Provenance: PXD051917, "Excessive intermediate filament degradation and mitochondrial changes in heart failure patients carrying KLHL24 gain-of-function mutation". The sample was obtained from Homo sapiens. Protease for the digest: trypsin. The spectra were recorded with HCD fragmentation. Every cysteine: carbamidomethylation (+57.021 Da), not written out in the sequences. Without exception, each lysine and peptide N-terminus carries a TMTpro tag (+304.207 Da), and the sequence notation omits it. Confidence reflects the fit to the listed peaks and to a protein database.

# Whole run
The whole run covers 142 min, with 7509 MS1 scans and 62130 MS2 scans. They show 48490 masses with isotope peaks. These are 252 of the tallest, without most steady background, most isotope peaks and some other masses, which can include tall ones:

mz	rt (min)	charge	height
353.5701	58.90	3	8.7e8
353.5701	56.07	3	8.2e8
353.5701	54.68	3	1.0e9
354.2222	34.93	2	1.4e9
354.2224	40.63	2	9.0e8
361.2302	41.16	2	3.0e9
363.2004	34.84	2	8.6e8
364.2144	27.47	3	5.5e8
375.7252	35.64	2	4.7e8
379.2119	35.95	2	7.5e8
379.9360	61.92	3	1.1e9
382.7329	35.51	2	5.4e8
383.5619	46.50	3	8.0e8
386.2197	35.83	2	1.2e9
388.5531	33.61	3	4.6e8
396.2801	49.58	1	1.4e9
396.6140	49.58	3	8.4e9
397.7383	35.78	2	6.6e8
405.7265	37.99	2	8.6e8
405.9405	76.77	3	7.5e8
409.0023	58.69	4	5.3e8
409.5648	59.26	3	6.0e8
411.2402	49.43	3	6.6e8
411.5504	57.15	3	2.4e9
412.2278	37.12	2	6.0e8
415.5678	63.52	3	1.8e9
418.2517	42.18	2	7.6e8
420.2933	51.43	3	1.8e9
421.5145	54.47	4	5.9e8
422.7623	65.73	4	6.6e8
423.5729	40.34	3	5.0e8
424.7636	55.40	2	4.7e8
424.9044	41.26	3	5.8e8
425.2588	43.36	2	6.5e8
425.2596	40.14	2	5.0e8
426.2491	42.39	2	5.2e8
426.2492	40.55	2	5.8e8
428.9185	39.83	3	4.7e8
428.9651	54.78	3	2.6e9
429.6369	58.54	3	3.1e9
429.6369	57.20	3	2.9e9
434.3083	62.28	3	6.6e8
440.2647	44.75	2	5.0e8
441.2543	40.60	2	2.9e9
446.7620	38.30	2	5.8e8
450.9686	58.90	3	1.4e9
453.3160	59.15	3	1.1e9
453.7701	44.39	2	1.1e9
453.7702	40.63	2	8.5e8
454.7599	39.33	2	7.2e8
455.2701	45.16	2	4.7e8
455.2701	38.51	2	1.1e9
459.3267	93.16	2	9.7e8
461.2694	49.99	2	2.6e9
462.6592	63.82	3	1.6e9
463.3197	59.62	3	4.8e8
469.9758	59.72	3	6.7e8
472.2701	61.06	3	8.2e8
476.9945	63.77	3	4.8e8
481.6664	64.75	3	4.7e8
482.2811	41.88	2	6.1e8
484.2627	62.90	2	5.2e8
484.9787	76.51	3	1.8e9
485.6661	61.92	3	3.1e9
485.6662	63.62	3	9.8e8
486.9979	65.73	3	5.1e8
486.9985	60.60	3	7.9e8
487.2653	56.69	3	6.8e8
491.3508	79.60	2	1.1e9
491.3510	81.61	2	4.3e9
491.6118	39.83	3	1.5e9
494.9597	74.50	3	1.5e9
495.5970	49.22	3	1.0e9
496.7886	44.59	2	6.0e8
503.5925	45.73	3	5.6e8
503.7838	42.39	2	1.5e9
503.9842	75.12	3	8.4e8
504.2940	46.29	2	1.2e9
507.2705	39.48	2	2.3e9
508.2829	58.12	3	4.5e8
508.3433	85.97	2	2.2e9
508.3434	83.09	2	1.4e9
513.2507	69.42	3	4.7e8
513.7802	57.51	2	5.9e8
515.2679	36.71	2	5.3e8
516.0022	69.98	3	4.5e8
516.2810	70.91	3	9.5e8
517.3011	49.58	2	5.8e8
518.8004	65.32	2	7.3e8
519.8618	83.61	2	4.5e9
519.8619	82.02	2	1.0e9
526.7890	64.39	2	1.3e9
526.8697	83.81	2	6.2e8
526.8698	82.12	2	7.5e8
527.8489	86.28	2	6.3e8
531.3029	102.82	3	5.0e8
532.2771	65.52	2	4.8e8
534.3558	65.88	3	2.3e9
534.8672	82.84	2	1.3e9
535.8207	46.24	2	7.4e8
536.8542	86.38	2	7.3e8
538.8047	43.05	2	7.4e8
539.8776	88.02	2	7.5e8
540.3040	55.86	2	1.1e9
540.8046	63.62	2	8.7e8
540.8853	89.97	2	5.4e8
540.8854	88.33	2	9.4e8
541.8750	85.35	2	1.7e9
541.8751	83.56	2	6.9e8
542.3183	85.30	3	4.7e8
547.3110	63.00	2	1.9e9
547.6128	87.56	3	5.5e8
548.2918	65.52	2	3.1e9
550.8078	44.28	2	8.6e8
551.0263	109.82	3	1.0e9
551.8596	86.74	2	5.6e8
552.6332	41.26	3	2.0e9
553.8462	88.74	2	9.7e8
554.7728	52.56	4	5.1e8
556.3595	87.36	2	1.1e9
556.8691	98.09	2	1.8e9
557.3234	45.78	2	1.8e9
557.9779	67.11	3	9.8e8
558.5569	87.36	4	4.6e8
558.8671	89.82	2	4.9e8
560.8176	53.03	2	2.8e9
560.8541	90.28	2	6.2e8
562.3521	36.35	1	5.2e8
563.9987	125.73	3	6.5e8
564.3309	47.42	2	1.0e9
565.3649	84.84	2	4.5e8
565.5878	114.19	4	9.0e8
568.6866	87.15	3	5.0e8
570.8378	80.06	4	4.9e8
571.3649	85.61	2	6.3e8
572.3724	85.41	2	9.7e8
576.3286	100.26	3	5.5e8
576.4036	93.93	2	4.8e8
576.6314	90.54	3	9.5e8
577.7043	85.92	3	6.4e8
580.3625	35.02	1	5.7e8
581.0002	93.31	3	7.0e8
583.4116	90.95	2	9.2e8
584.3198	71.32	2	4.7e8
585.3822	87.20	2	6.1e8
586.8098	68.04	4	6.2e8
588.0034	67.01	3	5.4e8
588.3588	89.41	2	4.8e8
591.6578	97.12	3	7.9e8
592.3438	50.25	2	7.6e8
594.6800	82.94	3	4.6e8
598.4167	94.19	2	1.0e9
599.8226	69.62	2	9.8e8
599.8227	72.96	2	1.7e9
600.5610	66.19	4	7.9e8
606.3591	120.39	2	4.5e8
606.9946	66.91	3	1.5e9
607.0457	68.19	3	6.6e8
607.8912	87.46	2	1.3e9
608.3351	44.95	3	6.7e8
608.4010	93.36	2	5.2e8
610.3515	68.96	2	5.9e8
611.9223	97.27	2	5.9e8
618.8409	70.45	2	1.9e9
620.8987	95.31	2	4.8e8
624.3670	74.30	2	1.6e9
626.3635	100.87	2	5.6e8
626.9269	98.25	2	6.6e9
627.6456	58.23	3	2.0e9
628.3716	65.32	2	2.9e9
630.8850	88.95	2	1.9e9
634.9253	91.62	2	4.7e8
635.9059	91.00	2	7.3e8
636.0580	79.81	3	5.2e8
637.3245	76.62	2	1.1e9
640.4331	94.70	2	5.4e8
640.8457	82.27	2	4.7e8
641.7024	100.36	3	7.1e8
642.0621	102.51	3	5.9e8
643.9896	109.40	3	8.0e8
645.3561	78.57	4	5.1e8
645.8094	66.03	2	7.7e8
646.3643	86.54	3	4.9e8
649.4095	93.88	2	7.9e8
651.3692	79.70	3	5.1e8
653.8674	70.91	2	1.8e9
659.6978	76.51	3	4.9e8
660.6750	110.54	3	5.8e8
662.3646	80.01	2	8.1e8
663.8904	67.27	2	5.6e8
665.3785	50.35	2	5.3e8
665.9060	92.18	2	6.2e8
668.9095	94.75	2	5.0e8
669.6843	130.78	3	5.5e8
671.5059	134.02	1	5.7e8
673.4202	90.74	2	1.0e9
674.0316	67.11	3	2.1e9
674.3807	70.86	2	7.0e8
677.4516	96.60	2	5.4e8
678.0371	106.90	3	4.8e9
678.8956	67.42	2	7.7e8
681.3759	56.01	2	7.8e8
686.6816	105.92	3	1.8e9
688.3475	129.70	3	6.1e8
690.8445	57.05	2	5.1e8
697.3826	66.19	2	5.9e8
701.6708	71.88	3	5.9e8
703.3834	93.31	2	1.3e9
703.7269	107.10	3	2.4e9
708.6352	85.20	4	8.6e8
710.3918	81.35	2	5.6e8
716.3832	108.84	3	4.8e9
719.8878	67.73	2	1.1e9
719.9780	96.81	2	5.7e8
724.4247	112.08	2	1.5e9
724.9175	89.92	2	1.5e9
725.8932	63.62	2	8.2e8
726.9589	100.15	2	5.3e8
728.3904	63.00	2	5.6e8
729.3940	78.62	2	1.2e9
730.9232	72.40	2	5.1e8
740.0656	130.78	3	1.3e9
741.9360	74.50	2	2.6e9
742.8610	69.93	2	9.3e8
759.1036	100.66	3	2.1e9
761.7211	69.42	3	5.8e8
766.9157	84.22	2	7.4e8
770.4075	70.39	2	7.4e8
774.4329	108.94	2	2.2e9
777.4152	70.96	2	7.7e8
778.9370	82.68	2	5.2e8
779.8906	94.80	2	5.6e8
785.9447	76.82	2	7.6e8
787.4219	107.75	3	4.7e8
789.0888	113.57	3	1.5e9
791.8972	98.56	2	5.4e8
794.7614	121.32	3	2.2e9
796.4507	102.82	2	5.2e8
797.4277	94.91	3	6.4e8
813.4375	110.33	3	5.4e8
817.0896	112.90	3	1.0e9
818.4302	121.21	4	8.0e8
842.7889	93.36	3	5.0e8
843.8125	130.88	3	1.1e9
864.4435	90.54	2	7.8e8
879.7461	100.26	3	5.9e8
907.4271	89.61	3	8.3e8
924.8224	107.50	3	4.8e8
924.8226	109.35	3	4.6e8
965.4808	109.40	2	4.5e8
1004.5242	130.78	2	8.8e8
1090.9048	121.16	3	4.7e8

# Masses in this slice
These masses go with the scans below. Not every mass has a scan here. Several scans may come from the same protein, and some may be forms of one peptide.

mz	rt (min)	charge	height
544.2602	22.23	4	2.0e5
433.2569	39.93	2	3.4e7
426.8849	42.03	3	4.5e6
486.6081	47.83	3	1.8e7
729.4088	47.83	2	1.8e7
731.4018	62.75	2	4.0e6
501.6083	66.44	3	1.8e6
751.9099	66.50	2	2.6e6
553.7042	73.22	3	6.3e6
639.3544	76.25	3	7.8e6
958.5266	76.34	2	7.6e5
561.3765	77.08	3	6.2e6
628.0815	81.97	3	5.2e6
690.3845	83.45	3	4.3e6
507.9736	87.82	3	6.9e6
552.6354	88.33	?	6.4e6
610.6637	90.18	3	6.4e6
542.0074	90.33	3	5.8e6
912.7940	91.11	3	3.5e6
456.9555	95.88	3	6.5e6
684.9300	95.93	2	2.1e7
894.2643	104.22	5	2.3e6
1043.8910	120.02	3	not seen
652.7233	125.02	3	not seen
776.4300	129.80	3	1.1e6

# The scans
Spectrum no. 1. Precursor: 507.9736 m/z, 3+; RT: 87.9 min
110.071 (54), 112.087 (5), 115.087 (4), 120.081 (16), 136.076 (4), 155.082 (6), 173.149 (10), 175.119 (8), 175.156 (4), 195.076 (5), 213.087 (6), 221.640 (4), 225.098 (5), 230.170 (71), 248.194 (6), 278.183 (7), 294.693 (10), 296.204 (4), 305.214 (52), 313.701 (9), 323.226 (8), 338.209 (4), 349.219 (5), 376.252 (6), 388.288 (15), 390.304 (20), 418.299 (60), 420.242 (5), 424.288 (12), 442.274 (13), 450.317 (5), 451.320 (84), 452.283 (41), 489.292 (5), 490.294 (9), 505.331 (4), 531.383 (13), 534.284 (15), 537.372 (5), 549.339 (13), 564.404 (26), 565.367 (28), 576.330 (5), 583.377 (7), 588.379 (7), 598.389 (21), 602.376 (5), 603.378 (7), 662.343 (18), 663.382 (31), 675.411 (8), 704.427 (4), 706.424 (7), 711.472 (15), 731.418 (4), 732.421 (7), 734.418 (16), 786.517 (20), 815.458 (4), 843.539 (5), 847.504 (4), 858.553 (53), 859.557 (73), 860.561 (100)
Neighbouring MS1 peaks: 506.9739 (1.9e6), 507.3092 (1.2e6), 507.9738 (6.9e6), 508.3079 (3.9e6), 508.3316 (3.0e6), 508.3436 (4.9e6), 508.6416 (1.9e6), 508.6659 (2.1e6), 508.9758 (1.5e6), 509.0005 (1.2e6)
Proposed peptide: IMNALSHK
Estimated confidence: firm, 99%
Could also be: none in contention
Source protein: Nesprin-1 (SYNE1, Q8NF91)
Labelled peaks: immonium H = 110.071 | y2^2 = 294.693 | tag ion = 305.214 | y3^2 = 338.209 | a1 = 390.304 | b1 = 418.299 | y1 = 451.320 | b2 = 549.339 | y2 = 588.379 | b3 = 663.382 | y3 = 675.411 | a4 = 706.424 | b4 = 734.418 | b5 = 847.504

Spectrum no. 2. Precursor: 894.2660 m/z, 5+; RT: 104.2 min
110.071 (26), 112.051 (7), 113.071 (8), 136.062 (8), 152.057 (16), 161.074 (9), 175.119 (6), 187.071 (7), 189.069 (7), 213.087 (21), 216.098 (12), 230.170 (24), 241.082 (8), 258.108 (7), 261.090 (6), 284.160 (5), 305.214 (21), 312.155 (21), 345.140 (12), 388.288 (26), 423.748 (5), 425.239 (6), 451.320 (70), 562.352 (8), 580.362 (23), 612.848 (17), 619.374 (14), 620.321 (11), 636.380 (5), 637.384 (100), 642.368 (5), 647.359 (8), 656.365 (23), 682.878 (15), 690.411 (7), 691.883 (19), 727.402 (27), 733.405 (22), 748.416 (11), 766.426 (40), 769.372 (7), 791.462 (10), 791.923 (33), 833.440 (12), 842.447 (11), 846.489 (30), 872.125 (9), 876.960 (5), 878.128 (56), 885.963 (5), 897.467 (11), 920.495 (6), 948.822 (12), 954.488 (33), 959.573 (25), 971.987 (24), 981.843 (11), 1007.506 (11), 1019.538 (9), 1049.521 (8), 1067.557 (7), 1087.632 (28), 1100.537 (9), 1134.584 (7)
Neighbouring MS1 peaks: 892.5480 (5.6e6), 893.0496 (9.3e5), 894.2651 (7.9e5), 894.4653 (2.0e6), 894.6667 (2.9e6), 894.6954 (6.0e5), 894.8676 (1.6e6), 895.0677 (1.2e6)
Proposed peptide: GEEILIQHSAAETSGDAGEKPDVLSQELGMEGEK
Estimated confidence: firm, 99%
Could also be: none in contention
Source protein: Nesprin-1 (SYNE1, Q8NF91)
Labelled peaks: immonium H = 110.071 | int. GM-CO = 161.074 | int. DA = 187.071 | int. GM = 189.069 | int. PD = 213.087 | int. SQ = 216.098 | int. QE = 258.108 | int. ME = 261.090 | tag ion = 305.214 | int. PDV = 312.155 | int. SQE = 345.140 | int. PDVL = 425.239 | y1 = 451.320 | y2-H2O = 562.352 | y2 = 580.362 | b8^2 = 612.848 | y3-H2O = 619.374 | b3 = 620.321 | y3 = 637.384 | b9-H2O^2 = 647.359 | b9^2 = 656.365 | b10-H2O^2 = 682.878 | int. AGEK = 690.411 | b10^2 = 691.883 | b11^2 = 727.402 | b4 = 733.405 | y4-H2O = 748.416 | y4 = 766.426 | b12^2 = 791.923 | b13-H2O^2 = 833.440 | b13^2 = 842.447 | b5 = 846.489 | b14-H2O^2 = 876.960 | b20^3 = 878.128 | b14^2 = 885.963 | y5 = 897.467 | b22^3 = 948.822 | y6 = 954.488 | b6 = 959.573 | b16^2 = 971.987 | b23^3 = 981.843 | b17^2 = 1007.506 | b24^3 = 1019.538 | b7 = 1087.632 | b19^2 = 1100.537

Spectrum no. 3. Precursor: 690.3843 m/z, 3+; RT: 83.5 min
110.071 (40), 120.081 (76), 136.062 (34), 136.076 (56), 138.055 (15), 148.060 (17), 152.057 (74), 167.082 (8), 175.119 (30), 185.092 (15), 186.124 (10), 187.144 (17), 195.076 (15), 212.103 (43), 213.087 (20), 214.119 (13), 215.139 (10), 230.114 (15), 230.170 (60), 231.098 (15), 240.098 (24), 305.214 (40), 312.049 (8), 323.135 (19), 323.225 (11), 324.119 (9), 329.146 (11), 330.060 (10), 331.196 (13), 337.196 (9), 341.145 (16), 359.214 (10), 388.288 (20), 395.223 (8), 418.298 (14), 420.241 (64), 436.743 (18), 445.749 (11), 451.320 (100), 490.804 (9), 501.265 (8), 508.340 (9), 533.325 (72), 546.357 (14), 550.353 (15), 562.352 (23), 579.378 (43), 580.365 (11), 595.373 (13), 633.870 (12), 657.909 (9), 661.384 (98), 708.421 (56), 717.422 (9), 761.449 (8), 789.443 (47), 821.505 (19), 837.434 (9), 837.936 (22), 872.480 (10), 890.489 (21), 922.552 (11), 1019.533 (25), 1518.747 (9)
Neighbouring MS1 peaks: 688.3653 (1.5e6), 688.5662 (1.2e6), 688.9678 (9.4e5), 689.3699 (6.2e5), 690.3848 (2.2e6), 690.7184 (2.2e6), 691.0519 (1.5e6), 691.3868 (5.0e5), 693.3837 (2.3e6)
Proposed peptide: DIQQTEQTIEQK
Estimated confidence: firm, 99%
Could also be: none in contention
Source protein: Nesprin-1 (SYNE1, Q8NF91)
Labelled peaks: tag ion = 305.214 | b1 = 420.241 | y1 = 451.320 | b2 = 533.325 | y2-NH3 = 562.352 | y2 = 579.378 | b3 = 661.384 | y3 = 708.421 | a4 = 761.449 | b4 = 789.443 | y4 = 821.505 | b5-H2O = 872.480 | b5 = 890.489 | y5 = 922.552 | b6 = 1019.533

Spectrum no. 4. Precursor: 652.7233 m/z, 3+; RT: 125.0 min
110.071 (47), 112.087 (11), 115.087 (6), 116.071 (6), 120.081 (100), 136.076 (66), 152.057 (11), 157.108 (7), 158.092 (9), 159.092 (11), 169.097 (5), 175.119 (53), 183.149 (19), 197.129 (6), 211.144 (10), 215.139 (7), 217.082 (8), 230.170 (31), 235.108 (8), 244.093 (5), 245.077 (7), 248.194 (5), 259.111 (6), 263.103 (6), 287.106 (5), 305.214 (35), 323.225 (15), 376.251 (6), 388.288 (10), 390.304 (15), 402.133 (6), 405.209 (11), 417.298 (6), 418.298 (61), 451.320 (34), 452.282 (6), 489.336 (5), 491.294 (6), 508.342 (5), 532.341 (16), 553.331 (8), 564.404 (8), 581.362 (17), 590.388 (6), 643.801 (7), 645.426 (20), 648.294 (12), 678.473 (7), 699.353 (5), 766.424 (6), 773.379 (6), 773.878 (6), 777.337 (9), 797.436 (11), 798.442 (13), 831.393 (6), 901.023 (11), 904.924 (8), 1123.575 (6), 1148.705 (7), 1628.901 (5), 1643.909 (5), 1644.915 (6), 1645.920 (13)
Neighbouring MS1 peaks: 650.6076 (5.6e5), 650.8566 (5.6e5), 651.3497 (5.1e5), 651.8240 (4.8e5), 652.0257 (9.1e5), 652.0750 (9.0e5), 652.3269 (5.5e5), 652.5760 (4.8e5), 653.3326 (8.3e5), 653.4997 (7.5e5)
Proposed peptide: WFQLEDLIKR
Estimated confidence: good, 90%
Could also be: none in contention
Source protein: Nesprin-1 (SYNE1, Q8NF91)
Labelled peaks: immonium R-NH3 = 112.087 | immonium F = 120.081 | y1-H2O = 157.108 | y1-NH3 = 158.092 | immonium W = 159.092 | y1 = 175.119 | tag ion = 305.214 | y4^2 = 417.298 | b1 = 491.294 | b3 = 766.424 | b6 = 1123.575

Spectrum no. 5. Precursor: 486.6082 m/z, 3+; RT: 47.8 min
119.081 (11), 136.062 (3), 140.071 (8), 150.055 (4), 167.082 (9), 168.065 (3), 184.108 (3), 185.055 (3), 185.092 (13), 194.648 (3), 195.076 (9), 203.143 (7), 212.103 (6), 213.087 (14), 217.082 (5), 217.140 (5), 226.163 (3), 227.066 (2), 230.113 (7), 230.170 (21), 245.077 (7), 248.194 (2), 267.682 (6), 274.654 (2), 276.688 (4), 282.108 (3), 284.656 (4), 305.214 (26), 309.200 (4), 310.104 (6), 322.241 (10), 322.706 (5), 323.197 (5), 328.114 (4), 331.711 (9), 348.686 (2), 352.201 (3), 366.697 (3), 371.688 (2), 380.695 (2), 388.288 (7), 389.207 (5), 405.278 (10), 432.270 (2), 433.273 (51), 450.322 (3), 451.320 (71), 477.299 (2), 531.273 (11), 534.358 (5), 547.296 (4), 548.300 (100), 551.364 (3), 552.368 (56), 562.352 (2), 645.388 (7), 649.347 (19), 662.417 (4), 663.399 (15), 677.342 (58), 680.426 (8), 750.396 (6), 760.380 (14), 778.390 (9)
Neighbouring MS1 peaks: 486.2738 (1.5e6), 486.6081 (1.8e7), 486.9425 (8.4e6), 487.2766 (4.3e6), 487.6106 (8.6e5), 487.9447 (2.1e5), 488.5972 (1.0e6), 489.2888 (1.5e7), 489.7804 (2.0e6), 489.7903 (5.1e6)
Proposed peptide: QDETQTK
Estimated confidence: firm, 99%
Could also be: none in contention
Source protein: Catenin alpha-1 (CTNNA1, P35221)
Labelled peaks: int. TQ-H2O = 212.103 | int. DE-CO = 217.082 | y1^2 = 226.163 | int. DE-H2O = 227.066 | int. TQ = 230.113 | int. DE = 245.077 | y2-H2O^2 = 267.682 | y2^2 = 276.688 | tag ion = 305.214 | y3-H2O^2 = 331.711 | a1 = 405.278 | b1 = 433.273 | y1 = 451.320 | b2-NH3 = 531.273 | y2-H2O = 534.358 | b2 = 548.300 | y2 = 552.368 | a3 = 649.347 | y3-H2O = 662.417 | y3-NH3 = 663.399 | b3 = 677.342 | y3 = 680.426 | a4 = 750.396 | b4-H2O = 760.380 | b4 = 778.390

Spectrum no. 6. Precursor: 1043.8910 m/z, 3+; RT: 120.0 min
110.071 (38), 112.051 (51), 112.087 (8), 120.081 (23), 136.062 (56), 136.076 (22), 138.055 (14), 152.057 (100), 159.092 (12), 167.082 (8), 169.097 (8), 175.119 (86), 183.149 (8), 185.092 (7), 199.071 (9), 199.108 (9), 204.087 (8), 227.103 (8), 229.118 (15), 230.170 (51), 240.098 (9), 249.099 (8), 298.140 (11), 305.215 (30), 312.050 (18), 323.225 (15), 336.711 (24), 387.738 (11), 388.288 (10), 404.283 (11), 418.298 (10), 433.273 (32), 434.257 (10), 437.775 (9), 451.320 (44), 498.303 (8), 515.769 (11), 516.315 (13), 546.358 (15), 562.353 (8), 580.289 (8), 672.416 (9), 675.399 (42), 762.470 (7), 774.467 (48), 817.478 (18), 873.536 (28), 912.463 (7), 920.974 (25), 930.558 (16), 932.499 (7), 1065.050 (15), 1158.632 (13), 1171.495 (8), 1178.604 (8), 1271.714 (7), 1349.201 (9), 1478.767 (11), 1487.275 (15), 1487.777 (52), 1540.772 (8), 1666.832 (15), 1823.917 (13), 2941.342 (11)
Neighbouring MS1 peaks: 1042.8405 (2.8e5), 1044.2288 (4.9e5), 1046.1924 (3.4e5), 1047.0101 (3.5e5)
Proposed peptide: QLEVVESSIPSVGLVEENEDRLIDR
Estimated confidence: good, 90%
Could also be: none in contention
Source protein: Nesprin-1 (SYNE1, Q8NF91)
Labelled peaks: immonium R-NH3 = 112.087 | y1 = 175.119 | tag ion = 305.215 | y5^2 = 336.711 | b1 = 433.273 | y4-H2O = 498.303 | y8^2 = 515.769 | y4 = 516.315 | b2 = 546.358 | y9^2 = 580.289 | y5 = 672.416 | b3 = 675.399 | b4 = 774.467 | b5 = 873.536 | y16-NH3^2 = 912.463 | y16^2 = 920.974 | b8-H2O = 1158.632 | y21^2 = 1178.604 | b9-H2O = 1271.714 | y24^2 = 1349.201 | y13-NH3 = 1540.772 | y16-NH3 = 1823.917

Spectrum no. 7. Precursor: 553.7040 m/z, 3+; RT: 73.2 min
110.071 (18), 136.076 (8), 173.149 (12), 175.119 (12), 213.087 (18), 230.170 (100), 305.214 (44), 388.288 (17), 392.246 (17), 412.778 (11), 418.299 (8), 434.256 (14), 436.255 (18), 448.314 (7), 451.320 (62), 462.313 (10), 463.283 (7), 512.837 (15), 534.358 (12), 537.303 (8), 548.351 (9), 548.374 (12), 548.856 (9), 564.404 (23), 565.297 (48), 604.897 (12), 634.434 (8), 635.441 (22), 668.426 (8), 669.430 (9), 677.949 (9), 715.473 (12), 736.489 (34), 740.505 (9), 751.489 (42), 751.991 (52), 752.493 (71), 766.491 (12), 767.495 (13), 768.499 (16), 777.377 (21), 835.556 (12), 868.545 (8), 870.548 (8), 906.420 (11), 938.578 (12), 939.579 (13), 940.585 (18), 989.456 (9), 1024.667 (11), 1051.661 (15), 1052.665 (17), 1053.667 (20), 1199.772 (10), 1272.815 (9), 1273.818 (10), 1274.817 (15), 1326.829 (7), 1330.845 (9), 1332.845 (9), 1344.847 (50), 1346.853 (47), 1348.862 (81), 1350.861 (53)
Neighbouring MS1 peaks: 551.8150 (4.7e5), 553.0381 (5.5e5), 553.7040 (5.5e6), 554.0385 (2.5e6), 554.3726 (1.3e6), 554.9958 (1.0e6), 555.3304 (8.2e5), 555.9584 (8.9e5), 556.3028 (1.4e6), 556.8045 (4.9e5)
Proposed peptide: SKVTAIK
Estimated confidence: firm, 99%
Could also be: none in contention
Source protein: BET1 homolog (BET1, O15155)
Labelled peaks: tag ion = 305.214 | b1 = 392.246 | b2^2 = 412.778 | y1 = 451.320 | b3^2 = 462.313 | b4^2 = 512.837 | b5^2 = 548.351 | b5^2 isotope = 548.856 | y2 = 564.404 | b6^2 = 604.897 | y6^2 = 634.434 | y3 = 635.441 | y4 = 736.489 | y5 = 835.556 | b4 = 1024.667

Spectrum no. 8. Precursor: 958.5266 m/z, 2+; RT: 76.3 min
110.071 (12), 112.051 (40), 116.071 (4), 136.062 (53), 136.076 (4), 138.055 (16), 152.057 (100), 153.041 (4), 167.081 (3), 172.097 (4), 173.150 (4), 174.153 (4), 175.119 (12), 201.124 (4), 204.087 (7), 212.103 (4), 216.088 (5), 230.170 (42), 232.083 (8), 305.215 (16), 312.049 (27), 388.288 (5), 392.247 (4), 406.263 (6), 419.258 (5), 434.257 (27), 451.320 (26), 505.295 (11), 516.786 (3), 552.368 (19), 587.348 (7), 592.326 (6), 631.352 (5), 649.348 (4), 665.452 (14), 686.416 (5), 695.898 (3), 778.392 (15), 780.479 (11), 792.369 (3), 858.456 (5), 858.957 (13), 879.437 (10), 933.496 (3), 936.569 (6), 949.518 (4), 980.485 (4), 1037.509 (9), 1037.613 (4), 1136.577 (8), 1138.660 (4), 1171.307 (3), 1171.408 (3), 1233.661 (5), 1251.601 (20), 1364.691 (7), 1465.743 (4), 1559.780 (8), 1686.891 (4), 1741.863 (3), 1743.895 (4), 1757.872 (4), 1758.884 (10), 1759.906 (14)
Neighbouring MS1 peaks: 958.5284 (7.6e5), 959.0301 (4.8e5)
Proposed peptide: EASGETTGVDITK
Estimated confidence: firm, 99%
Could also be: none in contention
Source protein: Zinc finger CCCH domain-containing protein 11A (ZC3H11A, O75152)
Labelled peaks: tag ion = 305.215 | a1 = 406.263 | b1 = 434.257 | y1 = 451.320 | b2 = 505.295 | y2 = 552.368 | b3 = 592.326 | b4 = 649.348 | y3 = 665.452 | b5 = 778.392 | y4 = 780.479 | b6 = 879.437 | y6 = 936.569 | parent-H2O^2 = 949.518 | b7 = 980.485 | b8 = 1037.509 | y7 = 1037.613 | b9 = 1136.577 | y8 = 1138.660 | b10 = 1251.601 | b11 = 1364.691 | b12 = 1465.743

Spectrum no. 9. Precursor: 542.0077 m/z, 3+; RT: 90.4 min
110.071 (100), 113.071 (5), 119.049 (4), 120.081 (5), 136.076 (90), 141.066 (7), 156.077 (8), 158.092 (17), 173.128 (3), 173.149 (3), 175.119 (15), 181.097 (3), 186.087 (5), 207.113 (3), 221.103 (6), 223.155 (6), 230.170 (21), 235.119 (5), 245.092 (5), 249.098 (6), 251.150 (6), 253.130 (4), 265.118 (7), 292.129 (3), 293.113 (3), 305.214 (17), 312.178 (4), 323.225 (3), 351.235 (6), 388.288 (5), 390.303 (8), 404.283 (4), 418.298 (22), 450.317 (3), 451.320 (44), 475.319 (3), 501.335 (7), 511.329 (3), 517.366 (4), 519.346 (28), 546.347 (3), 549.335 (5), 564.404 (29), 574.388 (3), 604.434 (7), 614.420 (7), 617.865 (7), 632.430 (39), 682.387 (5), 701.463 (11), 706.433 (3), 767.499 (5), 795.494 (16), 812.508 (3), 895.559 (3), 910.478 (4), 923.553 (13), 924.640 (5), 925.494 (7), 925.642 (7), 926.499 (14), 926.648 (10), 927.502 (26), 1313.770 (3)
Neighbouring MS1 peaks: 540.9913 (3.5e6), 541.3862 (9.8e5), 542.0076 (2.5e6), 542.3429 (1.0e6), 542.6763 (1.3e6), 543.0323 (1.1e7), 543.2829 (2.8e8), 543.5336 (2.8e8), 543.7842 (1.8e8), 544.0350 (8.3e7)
Proposed peptide: ITLYQHLK
Estimated confidence: firm, 99%
Could also be: none in contention
Source protein: Nesprin-1 (SYNE1, Q8NF91)
Labelled peaks: immonium H = 110.071 | immonium Y = 136.076 | int. HL-CO = 223.155 | int. HL = 251.150 | int. YQ = 292.129 | tag ion = 305.214 | y3^2 = 351.235 | a1 = 390.303 | b1 = 418.298 | y1 = 451.320 | b2-H2O = 501.335 | b2 = 519.346 | y2 = 564.404 | a3 = 604.434 | b3-H2O = 614.420 | b3 = 632.430 | y3 = 701.463 | a4 = 767.499 | b4 = 795.494 | parent^2 = 812.508 | a5 = 895.559 | b5 = 923.553

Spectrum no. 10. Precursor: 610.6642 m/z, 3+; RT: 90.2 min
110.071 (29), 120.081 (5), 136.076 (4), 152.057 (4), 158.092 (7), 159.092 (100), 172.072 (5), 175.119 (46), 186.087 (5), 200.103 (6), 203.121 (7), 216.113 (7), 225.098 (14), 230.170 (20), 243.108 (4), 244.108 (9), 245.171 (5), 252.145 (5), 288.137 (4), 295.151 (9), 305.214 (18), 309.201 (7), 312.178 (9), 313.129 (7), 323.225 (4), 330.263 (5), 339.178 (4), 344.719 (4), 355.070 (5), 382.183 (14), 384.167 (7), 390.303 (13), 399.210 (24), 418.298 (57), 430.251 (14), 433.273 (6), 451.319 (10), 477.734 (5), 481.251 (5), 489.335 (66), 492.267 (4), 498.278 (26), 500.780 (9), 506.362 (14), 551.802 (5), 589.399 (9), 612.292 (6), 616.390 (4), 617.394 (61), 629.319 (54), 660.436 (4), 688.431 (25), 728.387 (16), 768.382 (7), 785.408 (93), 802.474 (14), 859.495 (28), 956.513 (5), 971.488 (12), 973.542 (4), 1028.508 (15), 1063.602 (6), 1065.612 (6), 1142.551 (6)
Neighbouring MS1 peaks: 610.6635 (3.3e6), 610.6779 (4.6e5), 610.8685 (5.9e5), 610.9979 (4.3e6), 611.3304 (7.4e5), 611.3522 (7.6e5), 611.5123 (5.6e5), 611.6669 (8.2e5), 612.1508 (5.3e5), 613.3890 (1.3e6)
Proposed peptide: LAQANGWGVMVSHR
Estimated confidence: firm, 99%
Could also be: none in contention
Source protein: Alpha-enolase (ENO1, P06733)
Labelled peaks: immonium H = 110.071 | y1-NH3 = 158.092 | immonium W = 159.092 | int. NG = 172.072 | y1 = 175.119 | int. AN = 186.087 | int. AQ = 200.103 | int. GW-CO = 216.113 | int. SH = 225.098 | int. ANG = 243.108 | int. GW = 244.108 | int. GVM = 288.137 | y2-NH3 = 295.151 | tag ion = 305.214 | y2 = 312.178 | y3-NH3 = 382.183 | a1 = 390.303 | y3 = 399.210 | b1 = 418.298 | y8-NH3^2 = 477.734 | y4-NH3 = 481.251 | b2 = 489.335 | y4 = 498.278 | a3 = 589.399 | y5-NH3 = 612.292 | b3 = 617.394 | y5 = 629.319 | a4 = 660.436 | b4 = 688.431 | y6 = 728.387 | y7-NH3 = 768.382 | y7 = 785.408 | b5 = 802.474 | b6 = 859.495 | y8 = 971.488 | y9 = 1028.508 | y10 = 1142.551

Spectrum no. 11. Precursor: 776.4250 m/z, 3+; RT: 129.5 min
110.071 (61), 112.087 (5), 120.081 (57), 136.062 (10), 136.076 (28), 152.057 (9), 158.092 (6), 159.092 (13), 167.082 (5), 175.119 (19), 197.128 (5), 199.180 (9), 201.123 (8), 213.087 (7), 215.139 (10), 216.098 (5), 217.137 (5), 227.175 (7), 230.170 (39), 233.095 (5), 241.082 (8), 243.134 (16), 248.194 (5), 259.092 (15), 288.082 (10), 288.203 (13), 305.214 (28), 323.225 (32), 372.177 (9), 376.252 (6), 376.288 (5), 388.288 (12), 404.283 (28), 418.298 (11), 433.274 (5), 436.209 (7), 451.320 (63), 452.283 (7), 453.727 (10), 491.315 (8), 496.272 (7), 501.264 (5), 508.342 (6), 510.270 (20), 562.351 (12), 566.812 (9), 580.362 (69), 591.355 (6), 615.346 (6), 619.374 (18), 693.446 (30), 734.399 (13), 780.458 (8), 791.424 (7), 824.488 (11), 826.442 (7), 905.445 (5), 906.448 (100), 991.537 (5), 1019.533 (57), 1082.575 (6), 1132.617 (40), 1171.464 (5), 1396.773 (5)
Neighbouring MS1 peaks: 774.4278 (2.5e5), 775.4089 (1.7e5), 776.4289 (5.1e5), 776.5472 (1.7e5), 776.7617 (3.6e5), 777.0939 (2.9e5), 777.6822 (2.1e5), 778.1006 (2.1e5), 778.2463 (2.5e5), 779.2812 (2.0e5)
Proposed peptide: VSQN(+0.98)GDILIEEMIEK
Estimated confidence: firm, 99%
Could also be: none in contention
Source protein: Nesprin-1 (SYNE1, Q8NF91)
Labelled peaks: int. IL-CO = 199.180 | int. IE-CO = 215.139 | int. SQ = 216.098 | int. IL = 227.175 | int. EE-H2O = 241.082 | int. IE = 243.134 | int. EE = 259.092 | int. N(+0.98)GD = 288.082 | tag ion = 305.214 | int. IEE = 372.177 | a1 = 376.288 | b1 = 404.283 | y1 = 451.320 | b2 = 491.315 | y2-H2O = 562.351 | y2 = 580.362 | b3 = 619.374 | y3 = 693.446 | b4 = 734.399 | b5 = 791.424 | y4 = 824.488 | b6 = 906.448 | a7 = 991.537 | b7 = 1019.533 | y6 = 1082.575 | b8 = 1132.617

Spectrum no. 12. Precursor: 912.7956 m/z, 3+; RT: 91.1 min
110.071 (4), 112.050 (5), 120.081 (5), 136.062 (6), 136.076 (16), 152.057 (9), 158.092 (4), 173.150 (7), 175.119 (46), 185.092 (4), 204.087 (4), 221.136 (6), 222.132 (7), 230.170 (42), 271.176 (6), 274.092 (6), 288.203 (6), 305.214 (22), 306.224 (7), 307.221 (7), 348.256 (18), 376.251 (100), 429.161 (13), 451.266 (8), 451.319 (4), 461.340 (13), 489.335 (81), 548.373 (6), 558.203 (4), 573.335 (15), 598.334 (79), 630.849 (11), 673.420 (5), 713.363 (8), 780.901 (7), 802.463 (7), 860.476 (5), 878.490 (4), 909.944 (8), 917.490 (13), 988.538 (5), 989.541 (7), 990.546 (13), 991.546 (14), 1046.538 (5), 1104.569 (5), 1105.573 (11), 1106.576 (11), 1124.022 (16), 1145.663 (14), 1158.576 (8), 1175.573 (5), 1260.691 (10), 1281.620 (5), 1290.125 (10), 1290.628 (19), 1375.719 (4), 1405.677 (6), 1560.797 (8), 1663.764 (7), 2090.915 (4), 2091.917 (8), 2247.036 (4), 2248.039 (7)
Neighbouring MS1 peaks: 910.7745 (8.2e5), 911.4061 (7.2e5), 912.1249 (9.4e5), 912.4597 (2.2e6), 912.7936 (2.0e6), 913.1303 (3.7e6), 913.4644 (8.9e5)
Proposed peptide: ALPSEDEEGQDDKDFYLR at M+1
Estimated confidence: firm, 99%
Could also be: none in contention
Source protein: Nesprin-1 (SYNE1, Q8NF91)
Labelled peaks: immonium F = 120.081 | immonium Y = 136.076 | y1-NH3 = 158.092 | y1 = 175.119 | int. PS = 185.092 | y2-NH3 = 271.176 | y2 = 288.203 | tag ion = 305.214 | a1 = 348.256 | b1 = 376.251 | int. PSED = 429.161 | y3 = 451.266 | a2 = 461.340 | b2 = 489.335 | int. PSEDE = 558.203 | y6^2 = 573.335 | y4 = 598.334 | y7^2 = 630.849 | b4 = 673.420 | y5 = 713.363 | y10^2 = 780.901 | b5 = 802.463 | y12^2 = 909.944 | b6 = 917.490 | b7 = 1046.538 | y16^2 = 1124.022 | y6 = 1145.663 | b8 = 1175.573 | y7 = 1260.691 | y8 = 1375.719 | y10 = 1560.797 | y16 = 2247.036 | y16 isotope = 2248.039

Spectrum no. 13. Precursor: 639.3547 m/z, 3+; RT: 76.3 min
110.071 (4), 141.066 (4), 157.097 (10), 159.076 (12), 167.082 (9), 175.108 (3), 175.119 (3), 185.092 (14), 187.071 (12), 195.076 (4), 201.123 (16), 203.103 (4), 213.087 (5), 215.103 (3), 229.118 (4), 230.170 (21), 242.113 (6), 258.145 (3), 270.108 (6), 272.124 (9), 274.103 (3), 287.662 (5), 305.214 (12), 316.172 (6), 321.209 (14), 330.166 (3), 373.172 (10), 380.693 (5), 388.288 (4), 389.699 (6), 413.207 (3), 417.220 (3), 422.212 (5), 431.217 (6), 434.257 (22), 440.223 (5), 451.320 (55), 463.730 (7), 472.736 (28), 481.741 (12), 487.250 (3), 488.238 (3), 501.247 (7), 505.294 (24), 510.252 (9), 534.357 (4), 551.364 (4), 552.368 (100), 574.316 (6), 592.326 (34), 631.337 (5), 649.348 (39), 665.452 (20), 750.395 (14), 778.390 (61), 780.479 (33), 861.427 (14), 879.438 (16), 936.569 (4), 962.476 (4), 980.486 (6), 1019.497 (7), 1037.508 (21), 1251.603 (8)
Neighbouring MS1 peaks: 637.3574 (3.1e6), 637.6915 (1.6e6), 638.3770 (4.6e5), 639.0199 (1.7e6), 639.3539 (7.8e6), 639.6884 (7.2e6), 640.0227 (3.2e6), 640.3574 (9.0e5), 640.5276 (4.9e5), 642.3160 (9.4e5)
Same neutral mass as scan 8, in a different charge state and at about the same time. Shared peaks include that scan's b7, b8, b10, y1, y2, y3, y4 and y6.
Proposed peptide: EASGETTGVDITK
Estimated confidence: firm, 99%
Could also be: none in contention
Source protein: Zinc finger CCCH domain-containing protein 11A (ZC3H11A, O75152)
Labelled peaks: int. AS-H2O = 141.066 | int. GV = 157.097 | int. AS = 159.076 | int. TT-CO = 175.108 | int. TT-H2O = 185.092 | int. GE = 187.071 | int. DI-CO = 201.123 | int. TT = 203.103 | int. VD = 215.103 | int. DI = 229.118 | int. TGV = 258.145 | int. GVD = 272.124 | int. SGE = 274.103 | tag ion = 305.214 | int. DIT = 330.166 | int. TGVD = 373.172 | b1 = 434.257 | y1 = 451.320 | b2 = 505.294 | y2-H2O = 534.357 | y2 = 552.368 | b3-H2O = 574.316 | b3 = 592.326 | b4-H2O = 631.337 | b4 = 649.348 | y3 = 665.452 | a5 = 750.395 | b5 = 778.390 | y4 = 780.479 | b6-H2O = 861.427 | b6 = 879.438 | y6 = 936.569 | b7-H2O = 962.476 | b7 = 980.486 | b8-H2O = 1019.497 | b8 = 1037.508 | b10 = 1251.603

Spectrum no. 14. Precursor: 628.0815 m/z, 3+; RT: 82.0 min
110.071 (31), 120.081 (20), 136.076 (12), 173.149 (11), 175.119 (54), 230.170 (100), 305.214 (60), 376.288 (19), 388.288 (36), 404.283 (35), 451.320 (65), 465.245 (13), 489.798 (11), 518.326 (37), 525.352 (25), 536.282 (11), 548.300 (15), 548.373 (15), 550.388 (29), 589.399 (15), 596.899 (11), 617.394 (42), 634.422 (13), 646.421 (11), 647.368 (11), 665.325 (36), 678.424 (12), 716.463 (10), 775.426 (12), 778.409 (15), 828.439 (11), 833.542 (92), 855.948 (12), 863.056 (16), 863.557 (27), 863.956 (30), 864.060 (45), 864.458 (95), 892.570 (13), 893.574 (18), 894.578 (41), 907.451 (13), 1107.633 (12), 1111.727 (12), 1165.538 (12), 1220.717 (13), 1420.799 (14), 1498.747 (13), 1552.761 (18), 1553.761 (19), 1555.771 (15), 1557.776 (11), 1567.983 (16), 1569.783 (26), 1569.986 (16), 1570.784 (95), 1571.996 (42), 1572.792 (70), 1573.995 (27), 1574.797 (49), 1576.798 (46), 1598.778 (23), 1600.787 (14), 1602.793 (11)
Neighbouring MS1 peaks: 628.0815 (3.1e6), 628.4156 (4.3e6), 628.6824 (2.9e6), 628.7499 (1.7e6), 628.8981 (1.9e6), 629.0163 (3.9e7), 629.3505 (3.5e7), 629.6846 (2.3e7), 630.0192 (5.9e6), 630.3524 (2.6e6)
Proposed peptide: VNVKPSVVK
Estimated confidence: firm, 99%
Could also be: none in contention
Source protein: Zinc finger CCCH domain-containing protein 11A (ZC3H11A, O75152)
Labelled peaks: tag ion = 305.214 | a1 = 376.288 | b1 = 404.283 | y1 = 451.320 | b2 = 518.326 | b4^2 = 525.352 | y2 = 550.388 | a3 = 589.399 | b3 = 617.394 | int. NVK = 646.421 | b8^2 = 716.463 | y5 = 833.542

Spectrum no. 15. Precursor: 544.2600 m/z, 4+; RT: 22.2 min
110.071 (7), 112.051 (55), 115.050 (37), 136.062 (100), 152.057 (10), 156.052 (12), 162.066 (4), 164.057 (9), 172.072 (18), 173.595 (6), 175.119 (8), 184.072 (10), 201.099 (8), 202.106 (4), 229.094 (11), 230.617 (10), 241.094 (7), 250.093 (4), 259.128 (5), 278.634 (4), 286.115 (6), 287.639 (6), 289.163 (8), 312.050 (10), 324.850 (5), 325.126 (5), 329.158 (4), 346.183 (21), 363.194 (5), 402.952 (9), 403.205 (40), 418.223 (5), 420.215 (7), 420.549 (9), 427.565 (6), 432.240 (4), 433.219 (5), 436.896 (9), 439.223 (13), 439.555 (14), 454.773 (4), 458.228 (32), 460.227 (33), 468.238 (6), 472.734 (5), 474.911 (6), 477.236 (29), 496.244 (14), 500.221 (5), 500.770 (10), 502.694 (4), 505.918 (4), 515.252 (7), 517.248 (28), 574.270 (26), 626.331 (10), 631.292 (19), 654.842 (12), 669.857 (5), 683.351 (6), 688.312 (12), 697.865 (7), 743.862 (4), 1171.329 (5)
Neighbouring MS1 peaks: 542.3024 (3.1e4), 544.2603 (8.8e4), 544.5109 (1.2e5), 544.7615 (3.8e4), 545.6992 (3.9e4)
Proposed peptide: M(+15.99)GRPTHSGGGGGGGGGGGGGGGGR
Estimated confidence: fair, 80%
Could also be: MGRP(+15.99)THSGGGGGGGGGGGGGGGGR - speculative, 20%
Source protein: Transformer-2 protein homolog alpha (TRA2A, Q13595)
Labelled peaks, assuming the first: immonium H = 110.071 | int. GG = 115.050 | int. GGG = 172.072 | y4^2 = 173.595 | y1 = 175.119 | y5^2 = 202.106 | int. GGGG = 229.094 | y6^2 = 230.617 | y7^2 = 259.128 | y8^2 = 287.639 | y3 = 289.163 | y4-NH3 = 329.158 | y4 = 346.183 | b7^3 = 363.194 | y5 = 403.205 | b10^3 = 420.215 | b10^3 isotope = 420.549 | b5^2 = 432.240 | b11^3 = 439.223 | b11^3 isotope = 439.555 | b12^3 = 458.228 | y6 = 460.227 | b13^3 = 477.236 | b14^3 = 496.244 | y7-NH3 = 500.221 | b6^2 = 500.770 | b15^3 = 515.252 | y7 = 517.248 | y8 = 574.270 | y9 = 631.292 | y10 = 688.312 | b14^2 = 743.862

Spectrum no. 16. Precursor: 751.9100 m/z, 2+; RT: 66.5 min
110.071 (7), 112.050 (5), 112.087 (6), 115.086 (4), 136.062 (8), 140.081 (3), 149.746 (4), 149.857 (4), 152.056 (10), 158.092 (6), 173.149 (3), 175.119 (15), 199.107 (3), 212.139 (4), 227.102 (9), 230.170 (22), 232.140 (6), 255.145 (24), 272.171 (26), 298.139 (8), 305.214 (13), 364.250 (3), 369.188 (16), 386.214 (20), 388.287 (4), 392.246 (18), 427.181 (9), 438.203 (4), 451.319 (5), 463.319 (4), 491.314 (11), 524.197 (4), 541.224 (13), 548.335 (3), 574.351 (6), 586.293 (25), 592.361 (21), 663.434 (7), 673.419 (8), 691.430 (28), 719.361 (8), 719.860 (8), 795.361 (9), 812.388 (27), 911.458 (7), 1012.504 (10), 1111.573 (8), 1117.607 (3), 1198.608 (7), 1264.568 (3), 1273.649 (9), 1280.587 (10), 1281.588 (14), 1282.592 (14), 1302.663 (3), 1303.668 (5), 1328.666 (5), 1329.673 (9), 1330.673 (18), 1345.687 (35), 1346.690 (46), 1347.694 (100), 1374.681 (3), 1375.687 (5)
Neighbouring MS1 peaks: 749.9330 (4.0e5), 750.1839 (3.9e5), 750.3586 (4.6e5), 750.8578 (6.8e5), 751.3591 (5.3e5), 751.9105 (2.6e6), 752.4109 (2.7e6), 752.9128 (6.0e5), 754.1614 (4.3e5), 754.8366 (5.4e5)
Proposed peptide: SVTVPEAENPR
Estimated confidence: firm, 99%
Could also be: none in contention
Source protein: Zinc finger CCCH domain-containing protein 11A (ZC3H11A, O75152) (or a close relative)
Labelled peaks: immonium R-NH3 = 112.087 | y1-NH3 = 158.092 | y1 = 175.119 | y2-NH3 = 255.145 | y2 = 272.171 | int. PEA = 298.139 | tag ion = 305.214 | a1 = 364.250 | y3-NH3 = 369.188 | y3 = 386.214 | b1 = 392.246 | int. PEAE = 427.181 | a2 = 463.319 | b2 = 491.314 | int. PEAEN = 541.224 | b3-H2O = 574.351 | y5 = 586.293 | b3 = 592.361 | a4 = 663.434 | b4-H2O = 673.419 | b4 = 691.430 | y7-NH3 = 795.361 | y7 = 812.388 | y8 = 911.458 | y9 = 1012.504 | y10 = 1111.573 | b8 = 1117.607

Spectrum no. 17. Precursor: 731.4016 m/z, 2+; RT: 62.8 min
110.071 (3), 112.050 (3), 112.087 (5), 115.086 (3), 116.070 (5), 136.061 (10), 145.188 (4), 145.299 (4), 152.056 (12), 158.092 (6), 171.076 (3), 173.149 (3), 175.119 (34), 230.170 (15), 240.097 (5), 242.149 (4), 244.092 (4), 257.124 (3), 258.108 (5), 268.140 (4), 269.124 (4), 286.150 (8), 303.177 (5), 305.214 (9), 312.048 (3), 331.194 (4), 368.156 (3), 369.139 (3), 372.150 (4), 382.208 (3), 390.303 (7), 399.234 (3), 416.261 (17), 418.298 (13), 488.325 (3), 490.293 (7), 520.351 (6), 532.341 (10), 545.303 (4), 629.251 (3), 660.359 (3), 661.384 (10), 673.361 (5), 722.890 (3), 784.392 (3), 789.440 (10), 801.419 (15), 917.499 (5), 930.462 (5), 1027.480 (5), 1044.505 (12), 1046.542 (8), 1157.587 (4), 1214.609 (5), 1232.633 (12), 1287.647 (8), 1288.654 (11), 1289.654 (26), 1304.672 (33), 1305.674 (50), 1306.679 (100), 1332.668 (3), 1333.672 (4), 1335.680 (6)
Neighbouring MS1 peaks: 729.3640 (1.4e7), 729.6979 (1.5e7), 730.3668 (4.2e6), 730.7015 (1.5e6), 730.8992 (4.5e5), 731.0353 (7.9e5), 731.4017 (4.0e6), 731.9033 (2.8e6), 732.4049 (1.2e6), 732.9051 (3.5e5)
Proposed peptide: LNEQQELQR
Estimated confidence: firm, 99%
Could also be: none in contention
Source protein: Nesprin-1 (SYNE1, Q8NF91)
Labelled peaks: immonium R-NH3 = 112.087 | y1-NH3 = 158.092 | y1 = 175.119 | y2-NH3 = 286.150 | y2 = 303.177 | tag ion = 305.214 | int. NEQ = 372.150 | a1 = 390.303 | y3-NH3 = 399.234 | y3 = 416.261 | b1 = 418.298 | b2 = 532.341 | y4 = 545.303 | b3 = 661.384 | y5 = 673.361 | parent-NH3^2 = 722.890 | y6-NH3 = 784.392 | b4 = 789.440 | y6 = 801.419 | b5 = 917.499 | y7 = 930.462 | y8-NH3 = 1027.480 | y8 = 1044.505 | b6 = 1046.542

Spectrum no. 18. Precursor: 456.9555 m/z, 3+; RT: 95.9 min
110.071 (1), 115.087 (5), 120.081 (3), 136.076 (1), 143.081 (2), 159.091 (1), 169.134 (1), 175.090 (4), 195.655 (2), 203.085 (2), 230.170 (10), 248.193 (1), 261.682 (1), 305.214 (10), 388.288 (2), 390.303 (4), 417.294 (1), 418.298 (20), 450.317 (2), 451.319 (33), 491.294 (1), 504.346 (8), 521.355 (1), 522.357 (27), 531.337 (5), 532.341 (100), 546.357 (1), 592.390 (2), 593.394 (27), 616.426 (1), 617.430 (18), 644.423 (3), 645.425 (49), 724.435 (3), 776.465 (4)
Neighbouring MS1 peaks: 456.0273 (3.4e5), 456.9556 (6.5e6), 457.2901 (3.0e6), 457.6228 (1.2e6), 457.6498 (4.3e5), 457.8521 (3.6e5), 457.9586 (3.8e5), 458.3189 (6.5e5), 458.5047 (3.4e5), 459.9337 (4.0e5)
Proposed peptide: LNIMAAK
Estimated confidence: firm, 99%
Could also be: none in contention
Source protein: Catenin alpha-1 (CTNNA1, P35221)
Labelled peaks: int. AA-CO = 115.087 | int. AA = 143.081 | int. MA-CO = 175.090 | int. MA = 203.085 | y2^2 = 261.682 | tag ion = 305.214 | a1 = 390.303 | b1 = 418.298 | y1 = 451.319 | a2 = 504.346 | y2 = 522.357 | b2 = 532.341 | y3 = 593.394 | a3 = 617.430 | b3 = 645.425 | y4 = 724.435 | b4 = 776.465

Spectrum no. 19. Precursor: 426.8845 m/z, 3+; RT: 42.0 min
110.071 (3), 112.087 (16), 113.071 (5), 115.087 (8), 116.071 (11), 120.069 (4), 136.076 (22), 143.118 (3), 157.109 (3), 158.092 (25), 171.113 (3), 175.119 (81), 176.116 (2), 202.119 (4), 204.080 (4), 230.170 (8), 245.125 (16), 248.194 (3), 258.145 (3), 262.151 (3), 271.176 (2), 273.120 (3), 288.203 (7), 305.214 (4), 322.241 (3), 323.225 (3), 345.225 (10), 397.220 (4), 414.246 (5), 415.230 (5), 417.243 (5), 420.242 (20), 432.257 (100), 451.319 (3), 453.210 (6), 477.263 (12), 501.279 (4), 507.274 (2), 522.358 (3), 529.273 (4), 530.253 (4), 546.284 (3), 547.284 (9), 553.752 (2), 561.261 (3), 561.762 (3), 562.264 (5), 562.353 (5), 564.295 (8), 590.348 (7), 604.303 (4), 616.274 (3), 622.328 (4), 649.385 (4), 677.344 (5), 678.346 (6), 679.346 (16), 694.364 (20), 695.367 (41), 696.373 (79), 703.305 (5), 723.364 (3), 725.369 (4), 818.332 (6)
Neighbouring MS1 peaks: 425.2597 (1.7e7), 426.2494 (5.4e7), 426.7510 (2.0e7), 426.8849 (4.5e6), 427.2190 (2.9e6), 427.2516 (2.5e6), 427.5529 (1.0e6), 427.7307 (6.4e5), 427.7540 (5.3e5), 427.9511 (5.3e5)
Proposed peptide: RDSYYDR
Estimated confidence: firm, 99%
Could also be: none in contention
Source protein: Transformer-2 protein homolog alpha (TRA2A, Q13595)
Labelled peaks: immonium R-NH3 = 112.087 | immonium Y = 136.076 | y1-H2O = 157.109 | y1-NH3 = 158.092 | y1 = 175.119 | y2-NH3 = 273.120 | tag ion = 305.214 | y3 = 453.210 | y4 = 616.274 | y5 = 703.305 | y6 = 818.332

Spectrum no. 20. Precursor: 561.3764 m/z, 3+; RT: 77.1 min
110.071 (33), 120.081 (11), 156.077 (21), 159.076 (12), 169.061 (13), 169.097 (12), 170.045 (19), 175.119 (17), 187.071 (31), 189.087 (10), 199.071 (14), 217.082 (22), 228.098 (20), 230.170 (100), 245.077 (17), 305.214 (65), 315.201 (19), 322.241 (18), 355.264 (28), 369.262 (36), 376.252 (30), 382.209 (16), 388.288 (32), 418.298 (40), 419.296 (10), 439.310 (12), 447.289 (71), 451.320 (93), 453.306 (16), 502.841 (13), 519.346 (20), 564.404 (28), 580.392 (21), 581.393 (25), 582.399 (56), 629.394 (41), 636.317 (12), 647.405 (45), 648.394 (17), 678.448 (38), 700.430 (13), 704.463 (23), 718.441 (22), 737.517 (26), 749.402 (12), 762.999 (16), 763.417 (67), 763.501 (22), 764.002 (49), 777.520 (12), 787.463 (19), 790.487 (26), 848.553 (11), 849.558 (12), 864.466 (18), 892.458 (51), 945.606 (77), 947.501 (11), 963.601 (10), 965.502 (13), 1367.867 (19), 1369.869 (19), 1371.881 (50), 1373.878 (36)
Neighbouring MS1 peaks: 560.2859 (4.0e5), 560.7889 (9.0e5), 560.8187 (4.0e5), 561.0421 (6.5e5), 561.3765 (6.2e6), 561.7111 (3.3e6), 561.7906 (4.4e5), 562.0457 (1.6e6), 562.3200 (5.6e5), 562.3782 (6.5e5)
Proposed peptide: KPAVNIK
Estimated confidence: firm, 99%
Could also be: none in contention
Source protein: Zinc finger CCCH domain-containing protein 11A (ZC3H11A, O75152) (or a close relative)
Labelled peaks: tag ion = 305.214 | b1^2 = 369.262 | y1 = 451.320 | b3^2 = 453.306 | b4^2 = 502.841 | y2 = 564.404 | y3 = 678.448 | b1 = 737.517 | y4 = 777.520 | y5 = 848.553 | y6 = 945.606

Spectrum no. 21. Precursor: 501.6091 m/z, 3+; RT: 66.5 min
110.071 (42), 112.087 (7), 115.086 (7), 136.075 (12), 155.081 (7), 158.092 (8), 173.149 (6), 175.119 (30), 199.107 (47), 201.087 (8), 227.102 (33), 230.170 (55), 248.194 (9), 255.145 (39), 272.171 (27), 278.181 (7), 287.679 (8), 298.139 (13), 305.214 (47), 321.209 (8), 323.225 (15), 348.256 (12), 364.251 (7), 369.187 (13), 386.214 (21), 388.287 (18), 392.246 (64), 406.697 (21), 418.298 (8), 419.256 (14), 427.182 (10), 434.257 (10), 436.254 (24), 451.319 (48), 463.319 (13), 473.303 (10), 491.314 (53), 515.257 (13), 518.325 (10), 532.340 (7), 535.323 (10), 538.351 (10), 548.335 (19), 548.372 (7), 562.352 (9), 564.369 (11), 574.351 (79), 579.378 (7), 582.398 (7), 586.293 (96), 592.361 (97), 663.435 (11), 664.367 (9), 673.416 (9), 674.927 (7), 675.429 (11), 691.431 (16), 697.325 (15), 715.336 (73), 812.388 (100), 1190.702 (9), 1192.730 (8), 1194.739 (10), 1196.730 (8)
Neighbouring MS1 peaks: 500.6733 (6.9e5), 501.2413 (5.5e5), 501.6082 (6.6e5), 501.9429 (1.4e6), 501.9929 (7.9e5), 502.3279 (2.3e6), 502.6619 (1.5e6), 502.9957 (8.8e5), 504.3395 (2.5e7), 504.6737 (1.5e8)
The same neutral mass as scan 16, in a different charge state and at about the same time. The peaks in common include that scan's b2, b3, b4, y1, y2, y3, y5 and y7.
Proposed peptide: SVTVPEAENPR
Estimated confidence: firm, 99%
Could also be: none in contention
Source protein: Zinc finger CCCH domain-containing protein 11A (ZC3H11A, O75152) (or a close relative)
Labelled peaks: immonium R-NH3 = 112.087 | y1-NH3 = 158.092 | y1 = 175.119 | int. PE-CO = 199.107 | int. EA = 201.087 | int. PE = 227.102 | y2-NH3 = 255.145 | y2 = 272.171 | int. PEA = 298.139 | tag ion = 305.214 | a1 = 364.251 | y3-NH3 = 369.187 | y3 = 386.214 | b1 = 392.246 | y7^2 = 406.697 | int. PEAE = 427.182 | a2 = 463.319 | b2-H2O = 473.303 | b2 = 491.314 | y4 = 515.257 | a3 = 564.369 | b3-H2O = 574.351 | y5 = 586.293 | b3 = 592.361 | a4 = 663.435 | b4-H2O = 673.416 | b4 = 691.431 | y6-H2O = 697.325 | y6 = 715.336 | y7 = 812.388

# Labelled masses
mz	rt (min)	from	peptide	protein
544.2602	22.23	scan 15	M(+15.99)GRPTHSGGGGGGGGGGGGGGGGR (site uncertain)	TRA2A
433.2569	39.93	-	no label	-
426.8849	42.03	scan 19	RDSYYDR	TRA2A
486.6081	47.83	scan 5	QDETQTK	CTNNA1
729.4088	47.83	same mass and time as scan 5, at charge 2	QDETQTK	CTNNA1
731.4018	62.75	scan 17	LNEQQELQR	SYNE1
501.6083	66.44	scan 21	SVTVPEAENPR	ZC3H11A (or a close relative)
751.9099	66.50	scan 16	SVTVPEAENPR	ZC3H11A (or a close relative)
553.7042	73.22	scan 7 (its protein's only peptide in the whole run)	SKVTAIK	BET1 (rests on one peptide)
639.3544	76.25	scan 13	EASGETTGVDITK	ZC3H11A
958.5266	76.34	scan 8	EASGETTGVDITK	ZC3H11A
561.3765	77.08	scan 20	KPAVNIK	ZC3H11A (or a close relative)
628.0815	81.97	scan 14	VNVKPSVVK	ZC3H11A
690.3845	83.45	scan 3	DIQQTEQTIEQK	SYNE1
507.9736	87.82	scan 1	IMNALSHK	SYNE1
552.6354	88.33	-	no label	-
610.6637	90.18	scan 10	LAQANGWGVMVSHR	ENO1
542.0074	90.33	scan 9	ITLYQHLK	SYNE1
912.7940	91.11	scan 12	ALPSEDEEGQDDKDFYLR at M+1	SYNE1
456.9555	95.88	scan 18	LNIMAAK	CTNNA1
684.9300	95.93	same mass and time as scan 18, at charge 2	LNIMAAK	CTNNA1
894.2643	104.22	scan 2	GEEILIQHSAAETSGDAGEKPDVLSQELGMEGEK	SYNE1
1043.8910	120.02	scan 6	QLEVVESSIPSVGLVEENEDRLIDR	SYNE1
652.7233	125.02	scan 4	WFQLEDLIKR	SYNE1
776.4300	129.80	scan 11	VSQN(+0.98)GDILIEEMIEK	SYNE1

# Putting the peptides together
- Scans 1, 2, 3, 4, 6, 9, 11, 12 and 17: 9 peptides of Nesprin-1 (SYNE1, Q8NF91). These scans cover residues 4110-4121, 4325-4334, 4940-4947, 6255-6288, 6704-6736, 7803-7817, 7926-7934 and 8302-8319 of its 8797 residues.
- Scans 5 and 18: 2 peptides of Catenin alpha-1 (CTNNA1, P35221). These scans cover residues 187-193 and 875-881 of its 906 residues.
- Scans 8, 13, 14, 16, 20 and 21: 4 peptides of Zinc finger CCCH domain-containing protein 11A (ZC3H11A, O75152). These scans cover residues 199-205, 541-553, 651-659 and 713-723 of its 810 residues. 2 of the peptides could also come from a close relative.
- Scans 15 and 19: 2 peptides of Transformer-2 protein homolog alpha (TRA2A, Q13595). These scans cover residues 209-232 and 234-240 of its 282 residues.